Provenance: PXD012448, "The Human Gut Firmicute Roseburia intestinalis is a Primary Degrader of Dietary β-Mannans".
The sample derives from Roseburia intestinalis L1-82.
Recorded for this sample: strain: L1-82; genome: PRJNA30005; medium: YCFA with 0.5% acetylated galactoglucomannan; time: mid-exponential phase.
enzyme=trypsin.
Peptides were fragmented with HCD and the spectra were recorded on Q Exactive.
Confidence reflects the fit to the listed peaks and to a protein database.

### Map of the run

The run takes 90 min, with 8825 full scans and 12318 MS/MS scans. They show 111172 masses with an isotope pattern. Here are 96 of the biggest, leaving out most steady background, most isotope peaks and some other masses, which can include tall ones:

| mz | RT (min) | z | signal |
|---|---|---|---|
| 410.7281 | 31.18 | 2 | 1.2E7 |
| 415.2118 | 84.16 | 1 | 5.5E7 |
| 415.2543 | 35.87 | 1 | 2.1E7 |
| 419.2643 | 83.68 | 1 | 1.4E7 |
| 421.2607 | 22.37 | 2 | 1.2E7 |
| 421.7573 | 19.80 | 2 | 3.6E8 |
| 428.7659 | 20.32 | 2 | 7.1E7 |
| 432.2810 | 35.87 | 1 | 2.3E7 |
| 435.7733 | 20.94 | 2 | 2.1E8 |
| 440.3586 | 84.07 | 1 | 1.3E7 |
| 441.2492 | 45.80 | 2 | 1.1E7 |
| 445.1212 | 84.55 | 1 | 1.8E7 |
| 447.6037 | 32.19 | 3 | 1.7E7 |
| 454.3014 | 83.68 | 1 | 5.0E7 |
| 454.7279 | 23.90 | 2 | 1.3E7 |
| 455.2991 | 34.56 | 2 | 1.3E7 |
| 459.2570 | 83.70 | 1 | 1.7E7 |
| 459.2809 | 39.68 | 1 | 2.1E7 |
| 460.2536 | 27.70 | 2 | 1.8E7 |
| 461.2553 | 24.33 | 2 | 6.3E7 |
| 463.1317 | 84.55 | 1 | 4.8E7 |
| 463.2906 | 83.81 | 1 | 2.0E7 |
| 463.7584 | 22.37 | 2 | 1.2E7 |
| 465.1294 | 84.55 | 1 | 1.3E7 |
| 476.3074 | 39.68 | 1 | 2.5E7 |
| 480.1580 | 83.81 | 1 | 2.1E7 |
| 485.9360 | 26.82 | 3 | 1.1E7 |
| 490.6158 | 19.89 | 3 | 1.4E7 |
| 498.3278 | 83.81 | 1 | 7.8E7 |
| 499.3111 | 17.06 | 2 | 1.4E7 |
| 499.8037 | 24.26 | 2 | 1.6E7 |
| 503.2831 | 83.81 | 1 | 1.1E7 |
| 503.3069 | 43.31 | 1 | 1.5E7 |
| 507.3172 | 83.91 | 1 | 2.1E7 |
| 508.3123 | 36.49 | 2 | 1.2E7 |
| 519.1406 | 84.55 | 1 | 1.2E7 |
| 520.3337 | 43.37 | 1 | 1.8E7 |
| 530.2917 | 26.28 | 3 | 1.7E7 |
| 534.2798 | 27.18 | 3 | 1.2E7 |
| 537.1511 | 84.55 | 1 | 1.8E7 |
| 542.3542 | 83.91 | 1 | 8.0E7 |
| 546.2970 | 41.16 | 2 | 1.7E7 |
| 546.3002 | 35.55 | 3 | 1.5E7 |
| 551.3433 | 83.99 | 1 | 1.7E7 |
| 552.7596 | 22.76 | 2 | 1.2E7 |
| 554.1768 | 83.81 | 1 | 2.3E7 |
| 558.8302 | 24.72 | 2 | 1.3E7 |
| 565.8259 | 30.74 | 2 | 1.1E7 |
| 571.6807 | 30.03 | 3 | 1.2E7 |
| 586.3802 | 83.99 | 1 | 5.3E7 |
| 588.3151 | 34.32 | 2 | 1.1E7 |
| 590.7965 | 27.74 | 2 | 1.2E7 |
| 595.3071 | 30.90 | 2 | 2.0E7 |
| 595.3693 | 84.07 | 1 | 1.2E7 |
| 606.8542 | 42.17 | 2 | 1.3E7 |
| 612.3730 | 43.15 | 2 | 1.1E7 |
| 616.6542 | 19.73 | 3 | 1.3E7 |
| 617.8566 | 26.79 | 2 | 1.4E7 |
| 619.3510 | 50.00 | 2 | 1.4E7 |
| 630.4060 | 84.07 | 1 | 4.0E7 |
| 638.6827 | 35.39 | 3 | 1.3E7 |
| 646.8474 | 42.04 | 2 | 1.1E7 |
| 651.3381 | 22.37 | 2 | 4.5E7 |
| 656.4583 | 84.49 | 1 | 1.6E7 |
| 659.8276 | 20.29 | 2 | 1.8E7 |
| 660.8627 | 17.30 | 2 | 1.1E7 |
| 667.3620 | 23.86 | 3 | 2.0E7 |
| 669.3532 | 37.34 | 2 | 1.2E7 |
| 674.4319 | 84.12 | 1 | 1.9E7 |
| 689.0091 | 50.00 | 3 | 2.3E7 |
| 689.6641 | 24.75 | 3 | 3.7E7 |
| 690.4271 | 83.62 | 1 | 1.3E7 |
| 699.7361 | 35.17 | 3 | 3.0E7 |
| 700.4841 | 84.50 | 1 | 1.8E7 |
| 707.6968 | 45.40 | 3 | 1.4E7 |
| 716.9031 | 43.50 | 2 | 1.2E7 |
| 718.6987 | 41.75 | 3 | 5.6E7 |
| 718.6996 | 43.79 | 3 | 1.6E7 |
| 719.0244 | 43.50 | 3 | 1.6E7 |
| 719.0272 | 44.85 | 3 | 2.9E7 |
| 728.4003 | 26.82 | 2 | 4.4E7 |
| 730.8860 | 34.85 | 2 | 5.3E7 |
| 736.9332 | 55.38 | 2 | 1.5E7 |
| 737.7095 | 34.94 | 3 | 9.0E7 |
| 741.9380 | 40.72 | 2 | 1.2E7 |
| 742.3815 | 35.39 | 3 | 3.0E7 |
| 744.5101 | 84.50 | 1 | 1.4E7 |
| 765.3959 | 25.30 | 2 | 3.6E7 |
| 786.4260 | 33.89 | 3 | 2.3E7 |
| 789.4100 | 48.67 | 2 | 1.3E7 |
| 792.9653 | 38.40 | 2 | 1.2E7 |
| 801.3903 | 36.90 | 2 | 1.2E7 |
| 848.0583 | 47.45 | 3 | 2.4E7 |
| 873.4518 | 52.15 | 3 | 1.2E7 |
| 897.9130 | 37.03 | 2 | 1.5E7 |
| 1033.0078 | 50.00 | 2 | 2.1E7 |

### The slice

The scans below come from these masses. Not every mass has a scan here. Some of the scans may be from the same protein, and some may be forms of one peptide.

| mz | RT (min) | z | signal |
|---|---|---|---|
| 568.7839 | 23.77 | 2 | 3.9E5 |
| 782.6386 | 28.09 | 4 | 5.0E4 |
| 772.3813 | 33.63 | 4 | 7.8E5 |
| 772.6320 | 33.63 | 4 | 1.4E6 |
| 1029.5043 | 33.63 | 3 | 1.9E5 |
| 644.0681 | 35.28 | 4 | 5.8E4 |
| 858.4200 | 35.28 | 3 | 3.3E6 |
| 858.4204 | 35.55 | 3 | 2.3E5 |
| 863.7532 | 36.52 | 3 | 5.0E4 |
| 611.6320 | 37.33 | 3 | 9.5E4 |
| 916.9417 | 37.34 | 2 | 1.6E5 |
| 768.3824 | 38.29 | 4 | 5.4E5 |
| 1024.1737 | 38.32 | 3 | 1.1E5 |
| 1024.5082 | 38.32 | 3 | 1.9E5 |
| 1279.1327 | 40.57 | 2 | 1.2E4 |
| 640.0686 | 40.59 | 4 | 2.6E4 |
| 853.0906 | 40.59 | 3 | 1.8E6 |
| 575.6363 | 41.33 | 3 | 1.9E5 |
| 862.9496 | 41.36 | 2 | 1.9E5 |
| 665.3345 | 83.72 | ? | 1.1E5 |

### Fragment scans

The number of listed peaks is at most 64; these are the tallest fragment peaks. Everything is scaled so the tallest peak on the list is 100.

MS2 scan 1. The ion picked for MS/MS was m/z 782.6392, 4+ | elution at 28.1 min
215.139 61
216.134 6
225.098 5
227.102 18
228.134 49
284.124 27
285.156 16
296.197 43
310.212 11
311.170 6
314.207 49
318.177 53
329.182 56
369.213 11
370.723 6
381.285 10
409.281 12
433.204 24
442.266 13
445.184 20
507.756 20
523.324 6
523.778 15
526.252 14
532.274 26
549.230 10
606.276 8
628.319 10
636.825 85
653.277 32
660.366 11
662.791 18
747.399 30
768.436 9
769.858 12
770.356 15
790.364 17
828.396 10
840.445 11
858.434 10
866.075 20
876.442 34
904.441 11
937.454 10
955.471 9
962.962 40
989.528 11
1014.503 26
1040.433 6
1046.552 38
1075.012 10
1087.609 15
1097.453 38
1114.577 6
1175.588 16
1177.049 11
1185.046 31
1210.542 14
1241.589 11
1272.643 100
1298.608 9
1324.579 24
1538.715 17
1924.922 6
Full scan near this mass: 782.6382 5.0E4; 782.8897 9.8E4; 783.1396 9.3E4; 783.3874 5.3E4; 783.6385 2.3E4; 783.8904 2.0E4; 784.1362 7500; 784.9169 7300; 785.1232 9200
Assignment: VLTLNLGYSH(+57.02)PVEMEDPEGLESKVDGNK
Match confidence: 0.15
Lower-ranked matches: VLTLNLGYSHPVEM(+57.02)EDPEGLESKVDGNK - 0.05; VLTLNLGYSHPVEME(+57.02)DPEGLESKVDGNK - 0.05; VLTLNLGYSHPVE(+57.02)MEDPEGLESKVDGNK - 0.05
The peaks do not settle the modification site.
Peak assignments, taking the likeliest candidate:
215.14  internal LT
216.13  internal SK
227.10  internal PE
228.13  internal LN
284.12  internal PEG
285.16  internal NLG
296.20  b3-H2O
311.17  internal TLN-H2O
314.21  b3
318.18  y3
329.18  internal TLN
409.28  b4-H2O
433.20  y4
442.27  internal LTLN
445.18  internal YSH(+57.02)
523.32  b5-H2O
523.78  y10++
526.25  internal PEGLE
532.27  y5
636.83  y12++
660.37  y6
747.40  y7
858.43  y8-H2O
876.44  y8
937.45  b25+++
989.53  y9
1046.55  y10
1175.59  y11
1272.64  y12

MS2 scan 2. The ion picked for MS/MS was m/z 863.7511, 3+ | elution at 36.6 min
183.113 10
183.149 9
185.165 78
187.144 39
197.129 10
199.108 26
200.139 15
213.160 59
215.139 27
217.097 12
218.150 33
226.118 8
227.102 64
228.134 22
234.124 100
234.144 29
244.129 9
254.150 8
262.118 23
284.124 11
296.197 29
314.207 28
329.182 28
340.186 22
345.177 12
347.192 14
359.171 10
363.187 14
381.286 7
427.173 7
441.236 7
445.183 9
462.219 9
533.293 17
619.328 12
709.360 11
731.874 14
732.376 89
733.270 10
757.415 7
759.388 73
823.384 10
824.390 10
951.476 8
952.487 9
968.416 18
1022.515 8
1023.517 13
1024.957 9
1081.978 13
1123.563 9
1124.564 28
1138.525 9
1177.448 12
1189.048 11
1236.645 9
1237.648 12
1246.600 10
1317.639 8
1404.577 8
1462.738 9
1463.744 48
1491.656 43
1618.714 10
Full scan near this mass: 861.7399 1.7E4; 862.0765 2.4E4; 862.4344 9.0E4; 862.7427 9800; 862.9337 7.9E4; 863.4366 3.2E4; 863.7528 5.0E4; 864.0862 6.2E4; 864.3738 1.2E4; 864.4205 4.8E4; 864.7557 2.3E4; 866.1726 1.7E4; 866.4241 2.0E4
Assignment: VLTLNLGYSHPVEM(+31.99)EDPEGLESK
Match confidence: 0.40
Lower-ranked matches: n/a
Peak assignments:
185.17  a2
213.16  b2
234.14  y2
284.12  internal PEG
296.20  b3-H2O
314.21  b3
329.18  internal TLN
345.18  y3-H2O
363.19  y3
445.18  internal GYSH
533.29  y5
733.27  internal PVEM(+31.99)ED
759.39  y7
968.42  y17++
1024.96  y18++
1081.98  y19++
1138.53  y20++
1189.05  y21++
1491.66  y13

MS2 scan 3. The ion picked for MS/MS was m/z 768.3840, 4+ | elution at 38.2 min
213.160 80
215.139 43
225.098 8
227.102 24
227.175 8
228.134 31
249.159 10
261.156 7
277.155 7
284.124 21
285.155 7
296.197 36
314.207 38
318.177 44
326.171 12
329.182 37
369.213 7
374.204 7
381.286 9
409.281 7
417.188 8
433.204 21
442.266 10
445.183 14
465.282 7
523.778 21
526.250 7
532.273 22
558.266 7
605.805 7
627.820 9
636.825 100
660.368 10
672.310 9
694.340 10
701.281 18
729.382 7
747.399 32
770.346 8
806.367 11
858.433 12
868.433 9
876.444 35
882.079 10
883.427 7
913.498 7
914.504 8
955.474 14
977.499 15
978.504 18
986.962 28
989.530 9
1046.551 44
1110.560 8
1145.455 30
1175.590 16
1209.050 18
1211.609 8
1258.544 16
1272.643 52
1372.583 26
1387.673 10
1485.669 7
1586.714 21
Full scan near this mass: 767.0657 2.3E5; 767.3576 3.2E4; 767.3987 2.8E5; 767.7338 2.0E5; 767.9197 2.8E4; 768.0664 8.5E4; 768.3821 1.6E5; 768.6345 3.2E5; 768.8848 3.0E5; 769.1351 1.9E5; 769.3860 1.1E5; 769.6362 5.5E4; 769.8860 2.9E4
Assignment: VLTLNLGYSHPVEMEDPEGLESKVDGNK
Match confidence: 0.99
Lower-ranked matches: n/a
Peak assignments:
213.16  b2
215.14  internal LT
225.10  internal SH
227.10  internal PE
228.13  internal LN
261.16  y2
284.12  internal PEG
285.16  internal NLG
296.20  b3-H2O
314.21  b3
318.18  y3
326.17  internal PVE
329.18  internal TLN
374.20  y7++
409.28  b4-H2O
433.20  y4
442.27  internal LTLN
445.18  internal GYSH
523.78  y10++
526.25  internal PEGLE
532.27  y5
627.82  y12-H2O++
636.83  y12++
660.37  y6
694.34  y13++
701.28  internal PVEMED
747.40  y7
806.37  y22+++
858.43  y8-H2O
876.44  y8
882.08  y24+++
986.96  y18++
989.53  y9
1046.55  y10
1175.59  y11
1209.05  y22++
1272.64  y12
1387.67  y13

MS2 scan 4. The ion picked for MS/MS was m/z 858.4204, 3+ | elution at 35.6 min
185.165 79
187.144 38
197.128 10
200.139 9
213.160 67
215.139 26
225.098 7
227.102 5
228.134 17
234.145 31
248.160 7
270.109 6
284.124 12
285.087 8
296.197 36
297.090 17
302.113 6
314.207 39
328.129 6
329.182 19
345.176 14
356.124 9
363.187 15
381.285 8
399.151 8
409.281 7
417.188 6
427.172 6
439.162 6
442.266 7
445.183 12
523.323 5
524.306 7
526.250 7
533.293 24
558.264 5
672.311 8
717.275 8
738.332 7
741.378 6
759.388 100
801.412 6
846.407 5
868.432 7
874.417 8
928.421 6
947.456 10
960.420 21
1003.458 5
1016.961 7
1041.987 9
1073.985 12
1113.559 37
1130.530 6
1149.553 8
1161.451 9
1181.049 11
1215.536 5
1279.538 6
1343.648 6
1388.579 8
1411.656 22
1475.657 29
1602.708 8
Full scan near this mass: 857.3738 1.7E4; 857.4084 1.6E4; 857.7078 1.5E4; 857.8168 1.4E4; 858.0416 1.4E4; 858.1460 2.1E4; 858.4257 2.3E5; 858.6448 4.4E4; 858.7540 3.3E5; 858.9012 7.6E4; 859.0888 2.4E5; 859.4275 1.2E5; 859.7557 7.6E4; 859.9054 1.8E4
Against scan 3, the neutral mass is about 497.27 Da lighter. Recurring here: scan 3's b2 and b3. Shifted by that mass, divided by the ion's charge: that scan's y18++ to 738.33 (y13++ here), y22++ to 960.42 (y17++ here).
Assignment: VLTLNLGYSHPVEM(+15.99)EDPEGLESK
Match confidence: 0.99
Lower-ranked matches: n/a
Peak assignments:
185.17  a2
187.14  internal LT-CO
197.13  internal PV
200.14  internal LN-CO
213.16  b2
215.14  internal LT
225.10  internal SH
227.10  internal PE
228.13  internal LN
234.15  y2
284.12  internal PEG
296.20  b3-H2O
314.21  b3
329.18  internal TLN
345.18  y3-H2O
363.19  y3
399.15  internal DPEG
409.28  b4-H2O
442.27  internal LTLN
445.18  internal GYSH
523.32  b5-H2O
524.31  b5-NH3
526.25  internal PEGLE
533.29  y5
717.28  internal PVEM(+15.99)ED
738.33  y13++
741.38  y7-H2O
759.39  y7
874.42  y8
928.42  y17-CH4SO++
947.46  b17-H2O++
960.42  y17++
1003.46  y9
1016.96  y18++
1041.99  y19-CH4SO++
1073.99  y19++
1130.53  y20++
1181.05  y21++
1215.54  y11-CH4SO
1279.54  y11
1411.66  y13-CH4SO
1475.66  y13

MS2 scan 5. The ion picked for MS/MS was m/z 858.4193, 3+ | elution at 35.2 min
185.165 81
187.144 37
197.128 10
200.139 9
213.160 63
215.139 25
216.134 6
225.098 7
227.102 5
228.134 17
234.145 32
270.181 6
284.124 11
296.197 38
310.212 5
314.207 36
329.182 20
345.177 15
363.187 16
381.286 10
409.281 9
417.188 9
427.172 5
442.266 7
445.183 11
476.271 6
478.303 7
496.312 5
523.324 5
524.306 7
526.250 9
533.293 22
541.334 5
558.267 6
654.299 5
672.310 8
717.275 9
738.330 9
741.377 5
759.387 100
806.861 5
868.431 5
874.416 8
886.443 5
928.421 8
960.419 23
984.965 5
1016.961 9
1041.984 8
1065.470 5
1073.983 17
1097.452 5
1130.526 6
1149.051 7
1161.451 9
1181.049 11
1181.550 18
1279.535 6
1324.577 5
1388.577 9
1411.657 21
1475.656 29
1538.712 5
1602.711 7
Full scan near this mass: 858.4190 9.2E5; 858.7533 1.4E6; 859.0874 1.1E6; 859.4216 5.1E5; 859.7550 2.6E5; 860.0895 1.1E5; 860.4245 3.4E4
Same precursor as scan 4 and at about the same time. Shared peaks include scan 4's y11, y13, y13++, y17++, y18++, y19++, y20++ and y21++.
Assignment: VLTLNLGYSHPVEM(+15.99)EDPEGLESK
Match confidence: 0.99
Lower-ranked matches: n/a
Peak assignments:
185.17  a2
187.14  internal LT-CO
197.13  internal PV
200.14  internal LN-CO
213.16  b2
215.14  internal LT
216.13  y2-H2O
225.10  internal SH
227.10  internal PE
228.13  internal LN
234.15  y2
284.12  internal PEG
296.20  b3-H2O
314.21  b3
329.18  internal TLN
345.18  y3-H2O
363.19  y3
409.28  b4-H2O
442.27  internal LTLN
445.18  internal GYSH
476.27  y4
523.32  b5-H2O
524.31  b5-NH3
526.25  internal PEGLE
533.29  y5
541.33  b5
717.28  internal PVEM(+15.99)ED
738.33  y13++
741.38  y7-H2O
759.39  y7
806.86  y14++
874.42  y8
928.42  y17-CH4SO++
960.42  y17++
984.97  y18-CH4SO++
1016.96  y18++
1041.98  y19-CH4SO++
1065.47  y19-NH3++
1073.98  y19++
1130.53  y20++
1149.05  y21-CH4SO++
1181.05  y21++
1181.55  y21++ isotope
1279.54  y11
1411.66  y13-CH4SO
1475.66  y13

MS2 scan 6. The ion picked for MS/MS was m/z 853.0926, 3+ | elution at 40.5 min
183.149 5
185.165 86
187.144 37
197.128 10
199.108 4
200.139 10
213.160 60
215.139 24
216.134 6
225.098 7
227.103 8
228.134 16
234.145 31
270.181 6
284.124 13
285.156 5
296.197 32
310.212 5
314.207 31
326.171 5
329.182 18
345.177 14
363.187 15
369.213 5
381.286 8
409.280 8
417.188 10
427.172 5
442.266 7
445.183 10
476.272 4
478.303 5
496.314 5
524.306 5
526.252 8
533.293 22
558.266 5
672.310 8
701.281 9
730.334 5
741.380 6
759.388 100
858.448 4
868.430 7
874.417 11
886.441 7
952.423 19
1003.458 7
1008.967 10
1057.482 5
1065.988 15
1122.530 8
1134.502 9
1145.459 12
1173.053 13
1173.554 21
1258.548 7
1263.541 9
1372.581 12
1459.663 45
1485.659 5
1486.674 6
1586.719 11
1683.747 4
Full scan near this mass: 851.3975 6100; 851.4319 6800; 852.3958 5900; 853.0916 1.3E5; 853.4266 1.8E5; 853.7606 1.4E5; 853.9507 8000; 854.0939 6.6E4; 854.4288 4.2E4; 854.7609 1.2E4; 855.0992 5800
Relative to scan 5, this peptide measures about 15.98 Da lighter. Shared peaks include scan 5's b2, b3, y2, y3, y4, y5, y7 and y8. Moved by the same mass, divided by the ion's charge: that scan's y11 to 1263.54, y13 to 1459.66, y13++ to 730.33, y17++ to 952.42, y18++ to 1008.97.
Assignment: VLTLNLGYSHPVEMEDPEGLESK
Match confidence: 0.99
Lower-ranked matches: n/a
Peak assignments:
185.17  a2
187.14  internal LT-CO
197.13  internal PV
199.11  internal PE-CO
200.14  internal LN-CO
213.16  b2
215.14  internal LT
216.13  y2-H2O
225.10  internal SH
227.10  internal PE
228.13  internal LN
234.15  y2
284.12  internal PEG
285.16  internal NLG
296.20  b3-H2O
314.21  b3
326.17  internal PVE
329.18  internal TLN
345.18  y3-H2O
363.19  y3
409.28  b4-H2O
442.27  internal LTLN
445.18  internal GYSH
476.27  y4
524.31  b5-NH3
526.25  internal PEGLE
533.29  y5
701.28  internal PVEMED
730.33  y13++
741.38  y7-H2O
759.39  y7
874.42  y8
952.42  y17++
1003.46  y9
1008.97  y18++
1057.48  y19-NH3++
1065.99  y19++
1122.53  y20++
1134.50  y10
1173.05  y21++
1173.55  y21++ isotope
1263.54  y11
1459.66  y13
1683.75  y15

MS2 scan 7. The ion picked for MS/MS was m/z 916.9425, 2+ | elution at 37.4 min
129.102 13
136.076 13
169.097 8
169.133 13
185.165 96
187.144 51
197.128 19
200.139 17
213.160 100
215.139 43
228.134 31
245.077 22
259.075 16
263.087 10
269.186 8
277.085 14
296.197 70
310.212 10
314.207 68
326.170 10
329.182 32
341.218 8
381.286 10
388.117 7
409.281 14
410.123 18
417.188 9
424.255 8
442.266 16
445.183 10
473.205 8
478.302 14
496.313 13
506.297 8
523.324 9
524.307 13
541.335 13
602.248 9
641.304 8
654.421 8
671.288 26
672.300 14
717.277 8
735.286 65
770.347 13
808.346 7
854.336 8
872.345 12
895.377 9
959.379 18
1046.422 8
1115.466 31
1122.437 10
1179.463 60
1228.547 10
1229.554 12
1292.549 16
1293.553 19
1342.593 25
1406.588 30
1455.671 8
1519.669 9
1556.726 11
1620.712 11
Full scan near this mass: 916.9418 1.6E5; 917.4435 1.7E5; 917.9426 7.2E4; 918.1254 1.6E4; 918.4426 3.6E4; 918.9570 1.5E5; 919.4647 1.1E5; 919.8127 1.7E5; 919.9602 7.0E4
Compared with scan 5, the neutral mass is about 740.37 Da lighter. Recurring here: that scan's b2, b3 and b5. Moved by the same mass: that scan's y13 to 735.29 (y6 here).
Assignment: VLTLNLGYSHPVEM(+15.99)ED
Match confidence: 0.99
Lower-ranked matches: n/a
Peak assignments:
136.08  immonium Y
169.13  internal PV-CO
185.17  a2
187.14  internal LT-CO
197.13  internal PV
200.14  internal LN-CO
213.16  b2
215.14  internal LT
228.13  internal LN
245.08  y2-H2O
259.08  internal EM(+15.99)-H2O
263.09  y2
277.09  internal EM(+15.99)
296.20  b3-H2O
314.21  b3
326.17  internal PVE
329.18  internal TLN
341.22  internal LNL
409.28  b4-H2O
410.12  y3
442.27  internal LTLN
445.18  internal GYSH
473.21  internal PVEM(+15.99)
523.32  b5-H2O
524.31  b5-NH3
541.34  b5
602.25  internal PVEM(+15.99)E
654.42  b6
671.29  y6-CH4SO
717.28  y6-H2O
735.29  y6
808.35  y7-CH4SO
854.34  y7-H2O
872.35  y7
895.38  y8-CH4SO
959.38  y8
1115.47  y10-CH4SO
1122.44  y9
1179.46  y10
1228.55  y11-CH4SO
1229.55  y11-CH4SO isotope
1292.55  y11
1293.55  y11 isotope
1342.59  y12-CH4SO
1406.59  y12
1455.67  y13-CH4SO
1519.67  y13
1556.73  y14-CH4SO
1620.71  y14

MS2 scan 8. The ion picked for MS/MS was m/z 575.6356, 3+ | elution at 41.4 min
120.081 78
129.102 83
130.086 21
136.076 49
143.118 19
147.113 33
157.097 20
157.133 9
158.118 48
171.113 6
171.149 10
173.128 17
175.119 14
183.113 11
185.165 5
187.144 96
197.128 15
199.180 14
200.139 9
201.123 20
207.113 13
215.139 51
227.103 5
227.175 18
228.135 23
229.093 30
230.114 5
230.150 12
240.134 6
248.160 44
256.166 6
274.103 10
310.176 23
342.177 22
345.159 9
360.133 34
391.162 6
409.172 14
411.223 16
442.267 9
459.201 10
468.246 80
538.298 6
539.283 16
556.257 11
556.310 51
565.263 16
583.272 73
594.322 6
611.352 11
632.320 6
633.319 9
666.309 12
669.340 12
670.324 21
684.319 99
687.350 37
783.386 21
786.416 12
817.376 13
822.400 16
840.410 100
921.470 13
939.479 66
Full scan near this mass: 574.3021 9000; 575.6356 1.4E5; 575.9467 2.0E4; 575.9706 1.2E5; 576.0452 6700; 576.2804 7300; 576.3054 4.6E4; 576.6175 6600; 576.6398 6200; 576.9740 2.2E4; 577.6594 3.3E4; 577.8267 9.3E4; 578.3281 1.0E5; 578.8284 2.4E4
Assignment: TLINNMVVGVTN(+0.98)GYTK
Match confidence: 0.99
Lower-ranked matches: n/a
Peak assignments:
129.10  y1-H2O
130.09  y1-NH3
136.08  immonium Y
147.11  y1
157.10  internal VG
173.13  internal VT-CO
183.11  internal VT-H2O
187.14  a2
197.13  b2-H2O
199.18  internal LI-CO
200.14  internal IN-CO
201.12  internal VT
215.14  b2
227.18  internal LI
228.14  internal IN
229.09  internal NN
230.15  y2-H2O
248.16  y2
256.17  internal VVG
274.10  internal TN(+0.98)G
342.18  internal INN
345.16  internal NMV
360.13  internal NNM
411.22  y3
442.27  b4
459.20  internal NNMV
468.25  y4
538.30  b5-H2O
539.28  b5-NH3
556.31  b5
565.26  y5-H2O
583.27  y5
633.32  y12-H2O++
666.31  y6-H2O
669.34  b6-H2O
670.32  b6-NH3
684.32  y6
687.35  b6
783.39  y7
786.42  b7
822.40  y8-H2O
840.41  y8
921.47  y9-H2O
939.48  y9

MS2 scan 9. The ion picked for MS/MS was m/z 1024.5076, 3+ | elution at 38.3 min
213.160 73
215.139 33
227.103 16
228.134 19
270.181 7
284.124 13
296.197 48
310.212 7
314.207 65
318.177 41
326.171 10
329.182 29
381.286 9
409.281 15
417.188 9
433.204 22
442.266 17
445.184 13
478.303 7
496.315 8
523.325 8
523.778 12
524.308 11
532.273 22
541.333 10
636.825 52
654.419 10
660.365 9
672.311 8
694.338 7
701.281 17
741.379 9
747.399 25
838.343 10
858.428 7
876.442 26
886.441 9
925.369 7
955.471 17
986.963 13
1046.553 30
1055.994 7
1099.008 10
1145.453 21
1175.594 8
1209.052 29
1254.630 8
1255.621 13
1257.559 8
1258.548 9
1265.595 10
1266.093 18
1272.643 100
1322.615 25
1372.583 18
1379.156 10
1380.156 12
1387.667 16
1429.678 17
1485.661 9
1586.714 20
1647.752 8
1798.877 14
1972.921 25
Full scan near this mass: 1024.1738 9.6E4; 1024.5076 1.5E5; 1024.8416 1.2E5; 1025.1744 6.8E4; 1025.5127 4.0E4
Assignment: VLTLNLGYSHPVEMEDPEGLESKVDGNK at M+1
Match confidence: 0.99
Lower-ranked matches: n/a
Peak assignments:
213.16  b2
215.14  internal LT
227.10  internal PE
228.13  internal LN
284.12  internal PEG
296.20  b3-H2O
314.21  b3
318.18  y3
326.17  internal PVE
329.18  internal TLN
409.28  b4-H2O
433.20  y4
442.27  internal LTLN
445.18  internal GYSH
523.33  b5-H2O
523.78  y10++
524.31  b5-NH3
532.27  y5
541.33  b5
636.83  y12++
654.42  b6
660.37  y6
694.34  y13++
701.28  internal PVEMED
747.40  y7
858.43  y8-H2O
876.44  y8
986.96  y18++
1046.55  y10
1099.01  y20++
1175.59  y11
1209.05  y22++
1254.63  y12-H2O
1255.62  y12-NH3
1265.60  y23++
1266.09  y23++ isotope
1272.64  y12
1322.62  y24++
1379.16  y25++
1387.67  y13
1429.68  y26++
1647.75  y15
1798.88  b16
1972.92  y18

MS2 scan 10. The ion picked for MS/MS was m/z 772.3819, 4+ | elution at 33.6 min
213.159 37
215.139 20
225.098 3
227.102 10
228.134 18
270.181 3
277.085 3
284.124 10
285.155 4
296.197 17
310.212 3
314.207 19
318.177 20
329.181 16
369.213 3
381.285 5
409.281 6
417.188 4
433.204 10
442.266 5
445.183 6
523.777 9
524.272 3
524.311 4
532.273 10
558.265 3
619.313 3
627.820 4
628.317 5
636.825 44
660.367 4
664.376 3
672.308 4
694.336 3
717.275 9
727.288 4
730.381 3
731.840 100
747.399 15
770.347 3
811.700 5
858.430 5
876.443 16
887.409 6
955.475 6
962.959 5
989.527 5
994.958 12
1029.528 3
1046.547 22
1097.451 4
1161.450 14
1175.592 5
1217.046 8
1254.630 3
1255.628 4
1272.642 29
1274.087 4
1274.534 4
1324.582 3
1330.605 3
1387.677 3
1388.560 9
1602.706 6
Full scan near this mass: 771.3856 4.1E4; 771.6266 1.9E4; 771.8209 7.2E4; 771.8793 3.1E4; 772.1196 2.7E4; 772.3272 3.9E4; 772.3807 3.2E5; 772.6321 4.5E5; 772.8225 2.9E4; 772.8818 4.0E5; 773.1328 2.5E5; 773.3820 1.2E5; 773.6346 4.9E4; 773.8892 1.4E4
Against scan 3, this peptide measures about 15.99 Da heavier. Recurring here: that scan's y9, y10, y10++, y11, y12, y12++, y13 and y13++. Moved by the same mass, divided by the ion's charge: scan 3's y18++ to 994.96, y22++ to 1217.05, y22+++ to 811.70, y24+++ to 887.41.
Assignment: VLTLNLGYSHPVEM(+15.99)EDPEGLESKVDGNK
Match confidence: 0.99
Lower-ranked matches: n/a
Peak assignments:
213.16  b2
215.14  internal LT
225.10  internal SH
227.10  internal PE
228.13  internal LN
277.09  internal EM(+15.99)
284.12  internal PEG
285.16  internal NLG
296.20  b3-H2O
314.21  b3
318.18  y3
329.18  internal TLN
409.28  b4-H2O
433.20  y4
442.27  internal LTLN
445.18  internal GYSH
523.78  y10++
524.31  b5-NH3
532.27  y5
627.82  y12-H2O++
628.32  y12-NH3++
636.83  y12++
660.37  y6
694.34  y13++
717.28  internal PVEM(+15.99)ED
747.40  y7
811.70  y22+++
858.43  y8-H2O
876.44  y8
887.41  y24+++
962.96  y18-CH4SO++
989.53  y9
994.96  y18++
1029.53  y10-NH3
1046.55  y10
1175.59  y11
1217.05  y22++
1254.63  y12-H2O
1255.63  y12-H2O isotope
1272.64  y12
1330.61  y24++
1387.68  y13

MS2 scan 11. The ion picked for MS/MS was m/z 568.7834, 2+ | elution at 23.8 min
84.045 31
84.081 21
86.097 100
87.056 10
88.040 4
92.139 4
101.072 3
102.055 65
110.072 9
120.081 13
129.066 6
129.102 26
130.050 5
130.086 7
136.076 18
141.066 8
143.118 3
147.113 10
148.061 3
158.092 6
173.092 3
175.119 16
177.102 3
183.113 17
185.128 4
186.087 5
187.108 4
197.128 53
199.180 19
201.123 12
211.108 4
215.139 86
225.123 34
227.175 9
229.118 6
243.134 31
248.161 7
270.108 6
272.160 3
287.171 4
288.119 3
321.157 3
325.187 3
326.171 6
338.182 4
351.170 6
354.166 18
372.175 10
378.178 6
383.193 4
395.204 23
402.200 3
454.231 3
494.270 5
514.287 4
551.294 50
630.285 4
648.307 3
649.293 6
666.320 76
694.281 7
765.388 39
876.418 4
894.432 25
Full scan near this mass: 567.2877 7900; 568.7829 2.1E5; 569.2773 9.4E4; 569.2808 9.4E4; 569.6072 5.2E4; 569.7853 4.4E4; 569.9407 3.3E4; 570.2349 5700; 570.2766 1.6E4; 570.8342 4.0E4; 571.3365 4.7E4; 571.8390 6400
Assignment: ELEVN(+0.98)GVGYR
Match confidence: 0.99
Lower-ranked matches: n/a
Peak assignments:
84.05  immonium E-H2O
86.10  immonium L/I
102.06  a1
136.08  immonium Y
158.09  y1-NH3
175.12  y1
201.12  internal EV-CO
211.11  internal EV-H2O
215.14  a2
225.12  b2-H2O
229.12  internal EV
243.13  b2
321.16  y2-NH3
338.18  y2
354.17  b3-H2O
372.18  b3
378.18  y3-NH3
383.19  y7++
395.20  y3
494.27  y4
551.29  y5
649.29  y6-NH3
666.32  y6
765.39  y7
876.42  y8-H2O
894.43  y8

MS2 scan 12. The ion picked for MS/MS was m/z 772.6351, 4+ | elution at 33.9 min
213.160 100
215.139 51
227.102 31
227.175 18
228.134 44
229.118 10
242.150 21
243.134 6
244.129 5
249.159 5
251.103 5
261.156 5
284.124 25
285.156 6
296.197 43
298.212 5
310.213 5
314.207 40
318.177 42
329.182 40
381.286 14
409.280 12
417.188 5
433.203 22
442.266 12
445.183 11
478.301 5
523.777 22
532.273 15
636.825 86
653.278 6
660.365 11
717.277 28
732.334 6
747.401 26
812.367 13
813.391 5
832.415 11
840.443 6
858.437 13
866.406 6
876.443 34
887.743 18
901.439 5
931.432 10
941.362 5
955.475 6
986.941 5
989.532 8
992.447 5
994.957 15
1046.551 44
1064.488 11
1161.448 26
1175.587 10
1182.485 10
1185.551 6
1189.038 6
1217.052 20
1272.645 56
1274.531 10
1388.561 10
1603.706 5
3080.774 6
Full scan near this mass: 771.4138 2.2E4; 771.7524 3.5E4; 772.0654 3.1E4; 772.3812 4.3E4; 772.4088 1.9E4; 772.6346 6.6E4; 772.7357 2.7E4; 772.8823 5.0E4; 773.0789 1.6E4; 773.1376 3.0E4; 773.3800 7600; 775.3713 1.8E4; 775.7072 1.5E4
Assignment: VLTLNLGYSHPVEM(+15.99)EDPEGLESKVDGNK at M+1
Match confidence: 0.95
Lower-ranked matches: n/a
Peak assignments:
213.16  b2
215.14  internal LT
227.10  internal PE
228.13  internal LN
229.12  internal VE
243.13  internal LE
244.13  y2-NH3
251.10  internal YS
261.16  y2
284.12  internal PEG
285.16  internal NLG
296.20  b3-H2O
314.21  b3
318.18  y3
329.18  internal TLN
409.28  b4-H2O
433.20  y4
442.27  internal LTLN
445.18  internal GYSH
523.78  y10++
532.27  y5
636.83  y12++
660.37  y6
717.28  internal PVEM(+15.99)ED
747.40  y7
858.44  y8-H2O
876.44  y8
989.53  y9
994.96  y18++
1046.55  y10
1175.59  y11
1217.05  y22++
1272.65  y12

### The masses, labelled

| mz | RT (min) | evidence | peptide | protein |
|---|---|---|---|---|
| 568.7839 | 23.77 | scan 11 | ELEVN(+0.98)GVGYR | rplF |
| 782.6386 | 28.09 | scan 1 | VLTLNLGYSH(+57.02)PVEMEDPEGLESKVDGNK (only a guess) | rplF, if the peptide is right |
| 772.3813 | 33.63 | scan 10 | VLTLNLGYSHPVEM(+15.99)EDPEGLESKVDGNK | rplF |
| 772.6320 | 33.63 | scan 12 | VLTLNLGYSHPVEM(+15.99)EDPEGLESKVDGNK at M+1 | rplF |
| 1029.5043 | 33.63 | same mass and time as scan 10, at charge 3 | VLTLNLGYSHPVEM(+15.99)EDPEGLESKVDGNK | rplF |
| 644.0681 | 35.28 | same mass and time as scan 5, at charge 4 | VLTLNLGYSHPVEM(+15.99)EDPEGLESK | rplF |
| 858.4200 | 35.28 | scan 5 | VLTLNLGYSHPVEM(+15.99)EDPEGLESK | rplF |
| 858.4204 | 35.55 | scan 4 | VLTLNLGYSHPVEM(+15.99)EDPEGLESK | rplF |
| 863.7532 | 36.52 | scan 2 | VLTLNLGYSHPVEM(+31.99)EDPEGLESK (only a guess) | rplF, if the peptide is right |
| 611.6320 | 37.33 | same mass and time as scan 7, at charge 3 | VLTLNLGYSHPVEM(+15.99)ED | rplF |
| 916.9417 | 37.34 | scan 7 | VLTLNLGYSHPVEM(+15.99)ED | rplF |
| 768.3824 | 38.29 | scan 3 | VLTLNLGYSHPVEMEDPEGLESKVDGNK | rplF |
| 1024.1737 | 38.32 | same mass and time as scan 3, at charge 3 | VLTLNLGYSHPVEMEDPEGLESKVDGNK | rplF |
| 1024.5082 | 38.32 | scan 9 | VLTLNLGYSHPVEMEDPEGLESKVDGNK at M+1 | rplF |
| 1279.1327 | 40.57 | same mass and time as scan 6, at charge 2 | VLTLNLGYSHPVEMEDPEGLESK | rplF |
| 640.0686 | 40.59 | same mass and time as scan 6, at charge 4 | VLTLNLGYSHPVEMEDPEGLESK | rplF |
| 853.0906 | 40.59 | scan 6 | VLTLNLGYSHPVEMEDPEGLESK | rplF |
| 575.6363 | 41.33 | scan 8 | TLINNMVVGVTN(+0.98)GYTK | rplF |
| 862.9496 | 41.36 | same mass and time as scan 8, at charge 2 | TLINNMVVGVTN(+0.98)GYTK | rplF |
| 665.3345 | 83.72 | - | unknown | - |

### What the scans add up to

- Scans 3, 4, 5, 6, 7, 8, 9, 10, 11 and 12: 5 peptides of Large ribosomal subunit protein uL6 (rplF, A0AAQ2UDQ9). These scans cover residues 71-96 and 103-130 of its 179 residues. Scans 1 and 2 may belong here too.